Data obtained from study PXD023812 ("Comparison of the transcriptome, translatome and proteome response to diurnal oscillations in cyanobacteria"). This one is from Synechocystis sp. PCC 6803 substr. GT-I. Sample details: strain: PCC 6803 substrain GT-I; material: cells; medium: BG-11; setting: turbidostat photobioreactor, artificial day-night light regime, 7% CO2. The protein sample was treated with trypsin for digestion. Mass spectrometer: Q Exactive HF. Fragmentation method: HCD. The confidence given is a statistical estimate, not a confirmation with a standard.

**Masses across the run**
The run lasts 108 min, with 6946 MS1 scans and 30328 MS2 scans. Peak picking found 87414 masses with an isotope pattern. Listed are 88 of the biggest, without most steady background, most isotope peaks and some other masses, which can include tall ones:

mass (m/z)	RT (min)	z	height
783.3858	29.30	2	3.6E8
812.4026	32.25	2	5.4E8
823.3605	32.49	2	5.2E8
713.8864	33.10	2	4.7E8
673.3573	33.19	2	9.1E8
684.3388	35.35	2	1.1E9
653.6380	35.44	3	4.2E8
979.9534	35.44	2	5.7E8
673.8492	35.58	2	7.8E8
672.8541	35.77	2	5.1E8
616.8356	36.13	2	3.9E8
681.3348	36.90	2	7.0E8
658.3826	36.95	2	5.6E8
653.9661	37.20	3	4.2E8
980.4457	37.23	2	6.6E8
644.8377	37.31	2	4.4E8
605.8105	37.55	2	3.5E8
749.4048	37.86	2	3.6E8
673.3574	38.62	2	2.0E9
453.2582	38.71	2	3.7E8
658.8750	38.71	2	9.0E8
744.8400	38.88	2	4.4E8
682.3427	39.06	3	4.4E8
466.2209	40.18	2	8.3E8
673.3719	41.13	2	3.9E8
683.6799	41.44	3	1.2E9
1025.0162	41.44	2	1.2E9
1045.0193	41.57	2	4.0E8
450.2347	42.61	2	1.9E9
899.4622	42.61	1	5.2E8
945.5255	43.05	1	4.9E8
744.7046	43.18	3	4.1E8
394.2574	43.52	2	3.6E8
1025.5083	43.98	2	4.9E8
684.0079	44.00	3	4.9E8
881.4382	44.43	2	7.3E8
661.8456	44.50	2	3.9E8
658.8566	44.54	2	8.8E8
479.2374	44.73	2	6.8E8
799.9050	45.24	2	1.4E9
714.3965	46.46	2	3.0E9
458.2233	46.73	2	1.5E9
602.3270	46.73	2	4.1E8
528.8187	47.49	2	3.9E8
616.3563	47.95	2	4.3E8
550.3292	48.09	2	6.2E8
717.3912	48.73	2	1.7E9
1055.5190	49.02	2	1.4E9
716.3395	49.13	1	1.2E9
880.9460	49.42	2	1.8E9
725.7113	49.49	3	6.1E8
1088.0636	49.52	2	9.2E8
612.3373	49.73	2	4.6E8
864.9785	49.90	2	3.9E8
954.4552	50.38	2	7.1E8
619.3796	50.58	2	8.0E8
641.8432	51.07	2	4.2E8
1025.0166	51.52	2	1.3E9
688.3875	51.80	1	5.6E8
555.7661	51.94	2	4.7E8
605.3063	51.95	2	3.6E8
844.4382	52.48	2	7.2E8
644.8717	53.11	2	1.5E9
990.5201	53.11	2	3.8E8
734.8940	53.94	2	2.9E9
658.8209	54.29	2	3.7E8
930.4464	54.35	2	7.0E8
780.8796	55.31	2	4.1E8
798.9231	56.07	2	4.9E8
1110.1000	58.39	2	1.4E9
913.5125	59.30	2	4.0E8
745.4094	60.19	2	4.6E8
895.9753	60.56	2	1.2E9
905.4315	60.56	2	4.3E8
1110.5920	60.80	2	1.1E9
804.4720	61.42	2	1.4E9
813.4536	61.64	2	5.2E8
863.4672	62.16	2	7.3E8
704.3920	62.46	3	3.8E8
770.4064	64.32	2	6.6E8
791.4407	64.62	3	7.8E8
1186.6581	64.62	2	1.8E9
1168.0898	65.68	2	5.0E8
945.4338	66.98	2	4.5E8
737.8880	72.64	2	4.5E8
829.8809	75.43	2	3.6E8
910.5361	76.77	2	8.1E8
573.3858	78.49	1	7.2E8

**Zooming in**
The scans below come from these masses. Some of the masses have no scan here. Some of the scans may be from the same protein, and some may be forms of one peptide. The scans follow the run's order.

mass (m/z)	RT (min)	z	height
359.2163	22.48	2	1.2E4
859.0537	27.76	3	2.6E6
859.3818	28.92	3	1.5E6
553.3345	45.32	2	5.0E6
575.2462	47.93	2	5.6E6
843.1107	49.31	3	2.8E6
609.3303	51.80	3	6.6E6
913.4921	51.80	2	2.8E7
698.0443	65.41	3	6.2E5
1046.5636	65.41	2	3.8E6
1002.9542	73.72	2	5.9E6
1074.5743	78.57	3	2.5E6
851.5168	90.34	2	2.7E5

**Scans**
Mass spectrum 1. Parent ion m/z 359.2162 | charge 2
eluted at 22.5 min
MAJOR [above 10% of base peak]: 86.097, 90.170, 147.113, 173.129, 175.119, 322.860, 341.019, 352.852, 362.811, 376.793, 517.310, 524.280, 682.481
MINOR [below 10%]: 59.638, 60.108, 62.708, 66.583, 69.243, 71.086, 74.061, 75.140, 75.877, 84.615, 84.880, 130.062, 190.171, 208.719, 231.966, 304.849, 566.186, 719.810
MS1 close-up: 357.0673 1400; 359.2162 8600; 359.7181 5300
Proposed peptide: unidentified

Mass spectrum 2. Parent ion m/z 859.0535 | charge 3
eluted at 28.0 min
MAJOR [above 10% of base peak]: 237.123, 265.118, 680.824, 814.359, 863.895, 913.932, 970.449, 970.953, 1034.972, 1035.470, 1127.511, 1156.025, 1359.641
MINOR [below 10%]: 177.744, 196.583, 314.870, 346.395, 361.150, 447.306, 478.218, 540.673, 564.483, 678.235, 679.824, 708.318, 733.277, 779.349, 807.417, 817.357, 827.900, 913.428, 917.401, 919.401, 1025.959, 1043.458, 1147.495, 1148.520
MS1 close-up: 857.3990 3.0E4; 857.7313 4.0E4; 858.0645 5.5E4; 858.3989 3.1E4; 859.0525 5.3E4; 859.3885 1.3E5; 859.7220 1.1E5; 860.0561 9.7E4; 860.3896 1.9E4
Proposed peptide: TYGGQENVVPDRTDTYTTNQC[+57.0215]R
Probability correct: 90%
From: Sll0630 protein (sll0630, P74563)
Peak identities:
814.359  y13(2+)
1156.025  y20(2+)
237.123  a2
863.895  y14(2+)
970.953  y16(2+) 13C
1035.470  y17(2+) 13C
970.449  y16(2+)
1127.511  y19(2+)
913.932  y15(2+) 13C
1034.972  y17(2+)
265.118  b2
913.428  y15(2+)
1043.458  y8
708.318  y11(2+)
1025.959  y17-H2O(2+)
779.349  y6
733.277  b7-NH3
361.150  b4-H2O

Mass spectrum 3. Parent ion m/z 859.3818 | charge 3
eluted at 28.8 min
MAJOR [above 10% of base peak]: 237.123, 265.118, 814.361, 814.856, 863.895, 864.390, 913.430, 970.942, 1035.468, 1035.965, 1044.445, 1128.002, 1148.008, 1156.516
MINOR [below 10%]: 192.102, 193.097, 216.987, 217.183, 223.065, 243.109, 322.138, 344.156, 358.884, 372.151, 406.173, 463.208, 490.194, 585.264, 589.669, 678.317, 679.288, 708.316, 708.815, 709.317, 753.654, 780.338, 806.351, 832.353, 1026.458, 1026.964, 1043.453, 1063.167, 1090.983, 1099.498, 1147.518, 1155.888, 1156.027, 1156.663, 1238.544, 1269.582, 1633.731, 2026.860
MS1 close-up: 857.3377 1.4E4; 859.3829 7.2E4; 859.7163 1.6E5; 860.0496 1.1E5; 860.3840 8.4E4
Against scan 2, the neutral mass is about 0.98 Da heavier. The peaks in common include scan 2's b2. Moved by the same mass, divided by the ion's charge: that scan's y6 to 780.338, y8 to 1044.445, y11(2+) to 708.815, y13(2+) to 814.856, y14(2+) to 864.390.
Proposed peptide: TYGGQENVVPDRTDTYTTN[+0.9840]QC[+57.0215]R
Probability correct: 95%
From: Sll0630 protein (sll0630, P74563)
Peak identities:
237.123  a2
1156.516  y20(2+)
814.856  y13(2+)
1035.965  y17(2+) 13C
970.942  y16(2+)
864.390  y14(2+)
1035.468  y17(2+)
1128.002  y19(2+)
265.118  b2
1148.008  y20-NH3(2+)
1044.445  y8
243.109  GGQ internal
709.317  y11(2+) 13C
463.208  y3
1099.498  y18(2+)
1090.983  y18-NH3(2+)
585.264  PDRTD internal
708.815  y11(2+)
372.151  QEN internal
1026.964  y17-NH3(2+)
406.173  YGGQ internal
679.288  y5
1633.731  b15
832.353  b8-NH3
780.338  y6
490.194  b5-NH3
322.138  b3
1147.518  y20-H2O(2+)
1026.458  y17-H2O(2+)
806.351  y13-NH3(2+)

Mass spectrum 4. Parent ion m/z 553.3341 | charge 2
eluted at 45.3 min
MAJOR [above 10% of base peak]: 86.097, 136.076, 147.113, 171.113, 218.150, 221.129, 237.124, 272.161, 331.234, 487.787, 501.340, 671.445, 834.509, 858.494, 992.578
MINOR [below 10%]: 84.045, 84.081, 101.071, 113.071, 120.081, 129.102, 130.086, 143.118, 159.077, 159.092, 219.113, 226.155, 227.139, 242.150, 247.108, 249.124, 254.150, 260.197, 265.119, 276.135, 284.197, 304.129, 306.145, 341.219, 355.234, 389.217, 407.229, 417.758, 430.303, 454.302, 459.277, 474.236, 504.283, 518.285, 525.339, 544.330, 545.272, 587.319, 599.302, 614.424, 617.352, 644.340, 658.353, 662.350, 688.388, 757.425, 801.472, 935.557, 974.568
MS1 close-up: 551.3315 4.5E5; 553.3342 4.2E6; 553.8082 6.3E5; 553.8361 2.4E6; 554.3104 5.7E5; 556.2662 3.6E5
Proposed peptide: IGTYGLAVLAK
Probability correct: 99%
From: Methylthioribose-1-phosphate isomerase (mtnA, P74497)
Peak identities:
86.097  immonium L/I
671.445  y7
171.113  b2
992.578  y10
834.509  y8
237.124  TY-CO internal
487.787  y10-H2O(2+)
331.234  y3
136.076  immonium Y
272.161  b3
501.340  y5
147.113  y1
218.150  y2
459.277  y9-H2O(2+)
143.118  a2
430.303  y4
935.557  y9
614.424  y6
254.150  b3-H2O
341.219  GLAV internal
129.102  y1-H2O
974.568  y10-H2O
242.150  GLA internal
544.330  prec-H2O(2+)
159.077  GT internal
757.425  b8-H2O
130.086  y1-NH3
265.119  TY internal
417.758  y8(2+)
658.353  b7-H2O
355.234  AVLA internal
84.081  immonium K-NH3
284.197  LAV internal
247.108  TY-H2O internal
587.319  b6-H2O
474.236  b5-H2O

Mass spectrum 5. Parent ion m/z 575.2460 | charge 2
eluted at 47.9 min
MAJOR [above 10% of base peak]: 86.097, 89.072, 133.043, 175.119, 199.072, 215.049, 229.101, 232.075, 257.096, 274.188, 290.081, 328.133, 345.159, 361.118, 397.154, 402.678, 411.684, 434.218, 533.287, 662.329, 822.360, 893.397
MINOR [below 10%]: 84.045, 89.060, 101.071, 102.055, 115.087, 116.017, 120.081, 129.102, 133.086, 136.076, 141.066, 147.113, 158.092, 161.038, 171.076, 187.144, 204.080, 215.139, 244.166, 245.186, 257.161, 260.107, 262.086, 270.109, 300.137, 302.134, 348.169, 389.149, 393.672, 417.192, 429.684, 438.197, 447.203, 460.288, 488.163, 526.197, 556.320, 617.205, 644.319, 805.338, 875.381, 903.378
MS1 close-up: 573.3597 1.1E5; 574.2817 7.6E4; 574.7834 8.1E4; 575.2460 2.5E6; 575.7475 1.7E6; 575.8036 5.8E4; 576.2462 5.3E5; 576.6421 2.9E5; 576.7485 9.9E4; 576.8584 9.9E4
Proposed peptide: C[+39.9949]IAC[+57.0215]EVC[+57.0215]VR
Probability correct: 75%
From: NAD(P)H-quinone oxidoreductase subunit I (ndhI, P26525), if the peptide is right
Peak identities:
662.329  y5
533.287  y4
434.218  y3
133.043  immonium C(cam)
822.360  y6
229.101  a2
175.119  y1
86.097  immonium L/I
328.133  b3
290.081  C[+57.0215]E internal
411.684  y6(2+)
232.075  AC[+57.0215] internal
893.397  y7
402.678  y6-H2O(2+)
274.188  y2
345.159  IAC[+57.0215] internal
257.096  b2
361.118  AC[+57.0215]E internal
204.080  AC[+57.0215]-CO internal
644.319  y5-H2O
262.086  C[+57.0215]E-CO internal
488.163  b4
389.149  C[+57.0215]EV internal
257.161  y2-NH3
417.192  y3-NH3
300.137  a3
116.017  a1
617.205  b5
102.055  immonium E
805.338  y6-NH3
260.107  VC[+57.0215] internal
438.197  y7-H2O(2+)
875.381  y7-H2O
84.045  immonium E-H2O
447.203  y7(2+)
158.092  y1-NH3

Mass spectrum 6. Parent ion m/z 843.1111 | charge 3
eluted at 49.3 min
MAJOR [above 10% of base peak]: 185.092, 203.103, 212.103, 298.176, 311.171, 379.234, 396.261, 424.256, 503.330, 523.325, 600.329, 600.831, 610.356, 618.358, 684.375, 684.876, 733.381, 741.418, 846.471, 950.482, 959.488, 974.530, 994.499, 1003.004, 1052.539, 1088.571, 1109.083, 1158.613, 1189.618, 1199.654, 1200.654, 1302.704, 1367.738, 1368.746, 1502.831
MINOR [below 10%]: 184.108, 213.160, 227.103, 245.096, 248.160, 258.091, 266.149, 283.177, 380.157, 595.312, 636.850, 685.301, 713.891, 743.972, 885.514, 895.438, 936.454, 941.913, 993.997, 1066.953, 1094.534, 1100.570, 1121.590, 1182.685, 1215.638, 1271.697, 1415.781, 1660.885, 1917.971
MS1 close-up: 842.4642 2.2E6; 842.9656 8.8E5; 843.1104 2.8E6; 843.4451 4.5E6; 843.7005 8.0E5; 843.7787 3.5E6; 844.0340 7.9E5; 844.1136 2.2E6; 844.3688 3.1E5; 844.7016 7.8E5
Proposed peptide: PNVIVSPC[+57.0215]GTSLLTNQIDDSLRK
Probability correct: 99%
From: CRISPR system ring nuclease SSO1393-like domain-containing protein (sll7062, Q6ZED6)
Peak identities:
212.103  b2
311.171  b3
959.488  y17(2+)
1003.004  y18(2+)
1052.539  y19(2+)
1189.618  y10
424.256  b4
1109.083  y20(2+)
1302.704  y11
523.325  b5
1088.571  y9
185.092  SP internal
733.381  y6
503.330  y4
396.261  a4
994.499  y18-NH3(2+)
618.358  y5
846.471  y7
974.530  y8
950.482  y17-H2O(2+)
610.356  b6
1158.613  y21(2+)
1502.831  y13
283.177  a3
1660.885  y15
184.108  a2
993.997  y18-H2O(2+)
1415.781  y12
213.160  VI internal
595.312  y10(2+)
258.091  PC[+57.0215] internal
1100.570  y20-NH3(2+)
1917.971  y17
1094.534  b11-H2O
1215.638  y22(2+)

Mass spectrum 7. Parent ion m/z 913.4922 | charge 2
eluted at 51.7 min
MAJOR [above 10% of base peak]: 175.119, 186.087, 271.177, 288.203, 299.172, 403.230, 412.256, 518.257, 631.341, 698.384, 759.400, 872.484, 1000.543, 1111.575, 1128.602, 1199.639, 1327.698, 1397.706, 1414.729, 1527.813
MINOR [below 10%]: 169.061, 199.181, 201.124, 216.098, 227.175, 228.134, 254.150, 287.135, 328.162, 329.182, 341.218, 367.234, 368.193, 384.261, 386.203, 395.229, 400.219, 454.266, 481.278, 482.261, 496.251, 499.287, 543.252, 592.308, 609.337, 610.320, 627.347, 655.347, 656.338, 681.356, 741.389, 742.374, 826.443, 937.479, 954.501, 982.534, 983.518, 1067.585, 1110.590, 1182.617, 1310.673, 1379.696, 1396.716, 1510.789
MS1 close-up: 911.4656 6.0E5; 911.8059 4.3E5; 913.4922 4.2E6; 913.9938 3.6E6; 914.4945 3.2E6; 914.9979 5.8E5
Proposed peptide: ANLLSQAQQIQLDDLR
Probability correct: 99%
From: Methylthioribose-1-phosphate isomerase (mtnA, P74497)
Peak identities:
1414.729  y12
299.172  b3
186.087  b2
1199.639  y10
288.203  y2
1128.602  y9
759.400  y6
872.484  y7
1327.698  y11
1000.543  y8
631.341  y5
403.230  y3
518.257  y4
1527.813  y13
1111.575  y9-NH3
412.256  b4
175.119  y1
1397.706  y12-NH3
271.177  a3
698.384  b7
1310.673  y11-NH3
742.374  y6-NH3
983.518  y8-NH3
169.061  b2-NH3
384.261  a4
499.287  b5
216.098  SQ internal
681.356  b7-NH3
627.347  b6
954.501  b9
741.389  y6-H2O
482.261  b5-NH3
1396.716  y12-H2O
227.175  LL internal
228.134  NL internal
610.320  b6-NH3
341.218  NLL internal
395.229  b4-NH3
1182.617  y10-NH3
1110.590  y9-H2O
1067.585  b10
328.162  QAQ internal
386.203  y3-NH3
201.124  LS internal
609.337  b6-H2O
655.347  y11-H2O(2+)
826.443  b8
199.181  LL-CO internal
937.479  b9-NH3
287.135  SQA internal
1510.789  y13-NH3
400.219  LSQA internal
329.182  LSQ internal
982.534  y8-H2O
481.278  b5-H2O

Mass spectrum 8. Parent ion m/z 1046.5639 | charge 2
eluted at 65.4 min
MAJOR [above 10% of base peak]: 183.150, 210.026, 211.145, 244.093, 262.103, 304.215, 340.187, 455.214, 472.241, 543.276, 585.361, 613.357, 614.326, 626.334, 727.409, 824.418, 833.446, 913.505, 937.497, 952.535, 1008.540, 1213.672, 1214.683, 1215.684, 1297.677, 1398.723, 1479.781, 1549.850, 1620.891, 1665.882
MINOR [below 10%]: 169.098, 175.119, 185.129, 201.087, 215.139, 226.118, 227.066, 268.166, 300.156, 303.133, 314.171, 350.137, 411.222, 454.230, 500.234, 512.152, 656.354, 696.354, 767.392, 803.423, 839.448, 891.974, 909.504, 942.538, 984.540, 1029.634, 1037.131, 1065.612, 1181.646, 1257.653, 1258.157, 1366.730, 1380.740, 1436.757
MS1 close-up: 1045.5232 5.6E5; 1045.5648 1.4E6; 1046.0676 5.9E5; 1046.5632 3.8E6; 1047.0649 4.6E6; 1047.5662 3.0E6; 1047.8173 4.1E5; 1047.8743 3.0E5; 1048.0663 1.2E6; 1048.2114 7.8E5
Proposed peptide: KEELIPEILDQAGIAPLEN
Probability correct: 90%
From: Methylenetetrahydrofolate reductase (slr2141, P73677)
Peak identities:
472.241  y4
613.357  b5
1620.891  b15
340.187  IPE internal
543.276  y5
183.150  IP-CO internal
1549.850  b14
244.093  y2-H2O
211.145  IP internal
262.103  y2
952.535  b8
585.361  a5
455.214  y4-NH3
1479.781  y14
767.392  y8-NH3
1436.757  b13
185.129  IA internal
656.354  y6
1065.612  b9
454.230  y4-H2O
839.448  b7
696.354  y7-NH3
169.098  AP internal
411.222  APLE internal

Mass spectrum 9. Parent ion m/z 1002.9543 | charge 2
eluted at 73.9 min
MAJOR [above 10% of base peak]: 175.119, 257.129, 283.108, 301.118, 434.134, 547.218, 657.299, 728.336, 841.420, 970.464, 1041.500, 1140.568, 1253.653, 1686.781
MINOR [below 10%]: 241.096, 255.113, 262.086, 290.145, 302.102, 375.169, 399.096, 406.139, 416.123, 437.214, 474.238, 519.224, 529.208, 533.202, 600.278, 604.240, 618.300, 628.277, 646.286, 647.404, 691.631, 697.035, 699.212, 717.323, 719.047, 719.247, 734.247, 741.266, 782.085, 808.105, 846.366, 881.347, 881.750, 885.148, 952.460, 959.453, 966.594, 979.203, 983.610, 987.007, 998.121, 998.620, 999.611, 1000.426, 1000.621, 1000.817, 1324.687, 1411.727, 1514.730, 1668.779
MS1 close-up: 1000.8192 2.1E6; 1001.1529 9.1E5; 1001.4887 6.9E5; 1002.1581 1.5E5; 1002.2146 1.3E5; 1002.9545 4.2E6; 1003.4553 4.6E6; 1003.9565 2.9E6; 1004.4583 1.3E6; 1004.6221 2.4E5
Proposed peptide: no confident match

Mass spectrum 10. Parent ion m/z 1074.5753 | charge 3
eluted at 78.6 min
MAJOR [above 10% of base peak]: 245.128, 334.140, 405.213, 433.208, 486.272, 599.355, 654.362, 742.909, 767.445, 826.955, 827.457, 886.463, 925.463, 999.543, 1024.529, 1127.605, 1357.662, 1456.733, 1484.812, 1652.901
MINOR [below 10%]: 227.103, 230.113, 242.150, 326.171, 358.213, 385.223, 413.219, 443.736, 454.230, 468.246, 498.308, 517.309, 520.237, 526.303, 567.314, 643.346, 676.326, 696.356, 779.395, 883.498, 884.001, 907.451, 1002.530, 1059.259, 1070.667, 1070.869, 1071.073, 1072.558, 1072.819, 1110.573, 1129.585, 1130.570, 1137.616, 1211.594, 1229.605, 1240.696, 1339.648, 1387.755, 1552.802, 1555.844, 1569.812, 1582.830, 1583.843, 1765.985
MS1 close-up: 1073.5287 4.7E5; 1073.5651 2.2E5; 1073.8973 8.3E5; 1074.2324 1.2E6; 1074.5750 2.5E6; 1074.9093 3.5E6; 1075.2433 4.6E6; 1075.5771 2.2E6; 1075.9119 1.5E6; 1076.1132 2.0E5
Proposed peptide: FADVPLDQLETQVIPAPFIQIPLGVTEDR
Probability correct: 99%
From: Magnesium-chelatase subunit ChlD (chlD, P72772)
Peak identities:
886.463  y8
1652.901  y15
1484.812  y13
999.543  y9
1127.605  y10
742.909  y13(2+)
334.140  b3
486.272  PFIQ internal
1456.733  b13
405.213  a4
654.362  PAPFIQ internal
433.208  b4
827.457  y15(2+) 13C
1357.662  b12
599.355  PFIQI internal
245.128  PF internal
826.955  y15(2+)
1240.696  y11
696.356  PLDQLE internal
1569.812  b14
358.213  PFI internal
520.237  y4
526.303  PAPFI internal
676.326  y6
413.219  PAPF internal
1339.648  b12-H2O
884.001  y16(2+) 13C
1110.573  y10-NH3
454.230  PLDQ internal
242.150  QL internal
567.314  PLDQL internal
1552.802  b14-NH3
326.171  PLD internal
1229.605  b11
230.113  TQ internal
1765.985  y16
443.736  y8(2+)
883.498  y16(2+)
1555.844  y14
1211.594  b11-H2O
1387.755  y12
643.346  b6

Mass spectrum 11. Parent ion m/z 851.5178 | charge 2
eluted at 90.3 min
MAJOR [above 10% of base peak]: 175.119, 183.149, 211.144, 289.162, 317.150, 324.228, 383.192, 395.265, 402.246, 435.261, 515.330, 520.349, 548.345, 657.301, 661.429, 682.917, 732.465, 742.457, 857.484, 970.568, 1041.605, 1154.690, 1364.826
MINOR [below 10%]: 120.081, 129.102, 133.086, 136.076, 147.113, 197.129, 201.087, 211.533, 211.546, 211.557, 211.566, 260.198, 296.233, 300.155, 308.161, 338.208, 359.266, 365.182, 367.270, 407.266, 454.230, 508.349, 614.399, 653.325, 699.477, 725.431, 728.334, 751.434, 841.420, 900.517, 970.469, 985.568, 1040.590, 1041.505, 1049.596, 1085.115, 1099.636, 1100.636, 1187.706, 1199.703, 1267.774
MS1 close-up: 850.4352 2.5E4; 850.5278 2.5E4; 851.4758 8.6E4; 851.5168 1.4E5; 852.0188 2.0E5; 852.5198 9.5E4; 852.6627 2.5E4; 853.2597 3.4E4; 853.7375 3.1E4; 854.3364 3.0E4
Proposed peptide: [-17.0265]-QIIPILAIDQVIINR
Probability correct: 99%
From: UPF0754 thylakoid membrane protein sll0412 (sll0412, Q55115)
Peak identities:
183.149  IP-CO internal
1154.690  y10
1041.605  y9
970.568  y8
857.484  y7
211.144  IP internal
324.228  IIP internal
395.265  PILA internal
548.345  b5
742.457  y6
402.246  y3
515.330  y4
1364.826  y12
520.349  a5
682.917  y12(2+)
289.162  y2
661.429  b6
435.261  b4
732.465  b7
175.119  y1
1267.774  y11
614.399  y5
338.208  b3
508.349  PILAI internal
407.266  a4
300.155  AID internal
197.129  a2
725.431  y6-NH3
1187.706  b11

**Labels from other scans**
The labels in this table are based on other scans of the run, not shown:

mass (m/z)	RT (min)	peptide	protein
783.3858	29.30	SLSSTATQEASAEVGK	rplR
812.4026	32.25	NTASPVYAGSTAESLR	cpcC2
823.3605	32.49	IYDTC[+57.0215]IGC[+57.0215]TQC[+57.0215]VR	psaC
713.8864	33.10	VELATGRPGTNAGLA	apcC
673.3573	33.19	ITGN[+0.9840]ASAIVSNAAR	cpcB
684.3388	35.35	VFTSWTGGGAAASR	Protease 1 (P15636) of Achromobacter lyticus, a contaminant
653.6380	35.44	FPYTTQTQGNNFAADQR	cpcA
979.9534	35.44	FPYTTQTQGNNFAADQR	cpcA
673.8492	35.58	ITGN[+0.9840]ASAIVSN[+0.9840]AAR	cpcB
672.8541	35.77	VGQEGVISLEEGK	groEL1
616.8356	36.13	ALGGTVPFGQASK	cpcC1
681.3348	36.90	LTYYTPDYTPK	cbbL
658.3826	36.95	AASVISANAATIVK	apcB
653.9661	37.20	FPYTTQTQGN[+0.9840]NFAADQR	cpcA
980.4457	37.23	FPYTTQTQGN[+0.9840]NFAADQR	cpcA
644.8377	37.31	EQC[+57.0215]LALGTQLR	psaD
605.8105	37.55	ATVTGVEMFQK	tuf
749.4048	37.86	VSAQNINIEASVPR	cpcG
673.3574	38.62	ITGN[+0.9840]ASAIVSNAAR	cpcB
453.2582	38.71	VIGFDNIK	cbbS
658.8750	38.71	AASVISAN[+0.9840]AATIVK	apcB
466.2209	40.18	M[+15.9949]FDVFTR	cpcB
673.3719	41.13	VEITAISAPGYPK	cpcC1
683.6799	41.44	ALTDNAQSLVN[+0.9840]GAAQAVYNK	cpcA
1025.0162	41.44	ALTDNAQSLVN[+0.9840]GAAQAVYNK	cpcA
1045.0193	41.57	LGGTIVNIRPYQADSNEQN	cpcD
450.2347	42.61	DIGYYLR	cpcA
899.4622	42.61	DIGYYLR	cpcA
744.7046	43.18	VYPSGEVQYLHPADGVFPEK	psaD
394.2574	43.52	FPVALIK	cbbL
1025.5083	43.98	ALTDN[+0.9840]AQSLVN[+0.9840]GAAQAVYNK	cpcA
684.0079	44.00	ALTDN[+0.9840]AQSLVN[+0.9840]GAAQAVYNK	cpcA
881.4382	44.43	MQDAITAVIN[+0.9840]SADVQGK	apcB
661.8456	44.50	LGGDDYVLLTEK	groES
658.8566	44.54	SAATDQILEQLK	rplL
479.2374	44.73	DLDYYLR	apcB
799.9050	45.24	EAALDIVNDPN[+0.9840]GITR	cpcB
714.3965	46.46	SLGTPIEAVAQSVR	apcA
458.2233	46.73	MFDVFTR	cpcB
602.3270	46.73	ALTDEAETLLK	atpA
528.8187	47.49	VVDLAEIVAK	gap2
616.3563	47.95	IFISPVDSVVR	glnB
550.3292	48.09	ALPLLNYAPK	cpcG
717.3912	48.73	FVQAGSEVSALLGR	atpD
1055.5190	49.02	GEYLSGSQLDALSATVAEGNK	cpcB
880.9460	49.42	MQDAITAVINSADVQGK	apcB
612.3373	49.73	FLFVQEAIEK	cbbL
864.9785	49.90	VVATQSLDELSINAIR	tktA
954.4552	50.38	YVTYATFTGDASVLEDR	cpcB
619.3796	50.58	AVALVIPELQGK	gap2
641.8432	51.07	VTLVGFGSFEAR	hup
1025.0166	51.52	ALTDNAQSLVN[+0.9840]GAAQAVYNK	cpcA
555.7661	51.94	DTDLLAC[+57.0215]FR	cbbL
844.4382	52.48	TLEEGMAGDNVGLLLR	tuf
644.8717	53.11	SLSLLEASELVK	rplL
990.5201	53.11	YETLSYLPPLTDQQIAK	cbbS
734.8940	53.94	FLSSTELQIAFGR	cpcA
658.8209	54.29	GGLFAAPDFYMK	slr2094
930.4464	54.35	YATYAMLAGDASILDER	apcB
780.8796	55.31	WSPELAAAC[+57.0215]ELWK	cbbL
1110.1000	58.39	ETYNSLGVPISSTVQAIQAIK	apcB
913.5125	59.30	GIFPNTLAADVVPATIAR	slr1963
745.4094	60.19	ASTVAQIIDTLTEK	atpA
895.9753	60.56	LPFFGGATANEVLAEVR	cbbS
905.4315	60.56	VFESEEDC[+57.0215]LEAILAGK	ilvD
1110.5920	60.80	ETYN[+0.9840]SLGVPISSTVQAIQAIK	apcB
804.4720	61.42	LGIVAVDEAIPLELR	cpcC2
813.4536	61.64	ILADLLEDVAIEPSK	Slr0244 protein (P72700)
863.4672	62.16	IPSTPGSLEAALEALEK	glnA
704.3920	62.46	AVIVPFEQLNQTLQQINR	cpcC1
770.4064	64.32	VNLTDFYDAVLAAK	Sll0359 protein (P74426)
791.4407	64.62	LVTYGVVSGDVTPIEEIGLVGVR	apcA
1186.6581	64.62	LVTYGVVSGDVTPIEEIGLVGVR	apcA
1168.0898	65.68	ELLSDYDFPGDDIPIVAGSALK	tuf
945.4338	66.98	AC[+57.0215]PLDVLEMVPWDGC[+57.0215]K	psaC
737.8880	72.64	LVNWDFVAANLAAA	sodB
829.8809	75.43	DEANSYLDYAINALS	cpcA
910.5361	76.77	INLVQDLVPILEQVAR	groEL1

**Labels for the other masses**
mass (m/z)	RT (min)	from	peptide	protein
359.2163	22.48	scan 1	unlabelled	-
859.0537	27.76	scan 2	TYGGQENVVPDRTDTYTTNQC[+57.0215]R	Sll0630 protein (P74563)
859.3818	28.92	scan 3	TYGGQENVVPDRTDTYTTN[+0.9840]QC[+57.0215]R	Sll0630 protein (P74563)
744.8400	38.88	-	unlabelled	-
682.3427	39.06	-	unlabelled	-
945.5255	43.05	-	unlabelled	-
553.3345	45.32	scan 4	IGTYGLAVLAK	mtnA
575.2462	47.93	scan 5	C[+39.9949]IAC[+57.0215]EVC[+57.0215]VR (uncertain)	ndhI, if the peptide is right
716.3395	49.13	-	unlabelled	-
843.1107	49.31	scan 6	PNVIVSPC[+57.0215]GTSLLTNQIDDSLRK	CRISPR system ring nuclease SSO1393-like domain-containing protein (Q6ZED6)
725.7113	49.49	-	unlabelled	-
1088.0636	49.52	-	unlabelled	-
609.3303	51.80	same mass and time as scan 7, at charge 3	ANLLSQAQQIQLDDLR	mtnA
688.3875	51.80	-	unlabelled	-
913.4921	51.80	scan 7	ANLLSQAQQIQLDDLR	mtnA
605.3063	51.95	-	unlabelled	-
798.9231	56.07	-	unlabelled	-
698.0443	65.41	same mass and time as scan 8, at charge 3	KEELIPEILDQAGIAPLEN	Methylenetetrahydrofolate reductase (P73677)
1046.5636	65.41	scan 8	KEELIPEILDQAGIAPLEN	Methylenetetrahydrofolate reductase (P73677)
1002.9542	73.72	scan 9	unlabelled	-
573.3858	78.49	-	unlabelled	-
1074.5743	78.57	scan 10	FADVPLDQLETQVIPAPFIQIPLGVTEDR	chlD
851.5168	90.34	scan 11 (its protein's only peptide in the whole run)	[-17.0265]-QIIPILAIDQVIINR	sll0412 (rests on one peptide)

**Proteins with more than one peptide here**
- Scans 4 and 7: 2 peptides of Methylthioribose-1-phosphate isomerase (mtnA, P74497). These scans cover residues 125-140 and 258-268 of its 351 residues.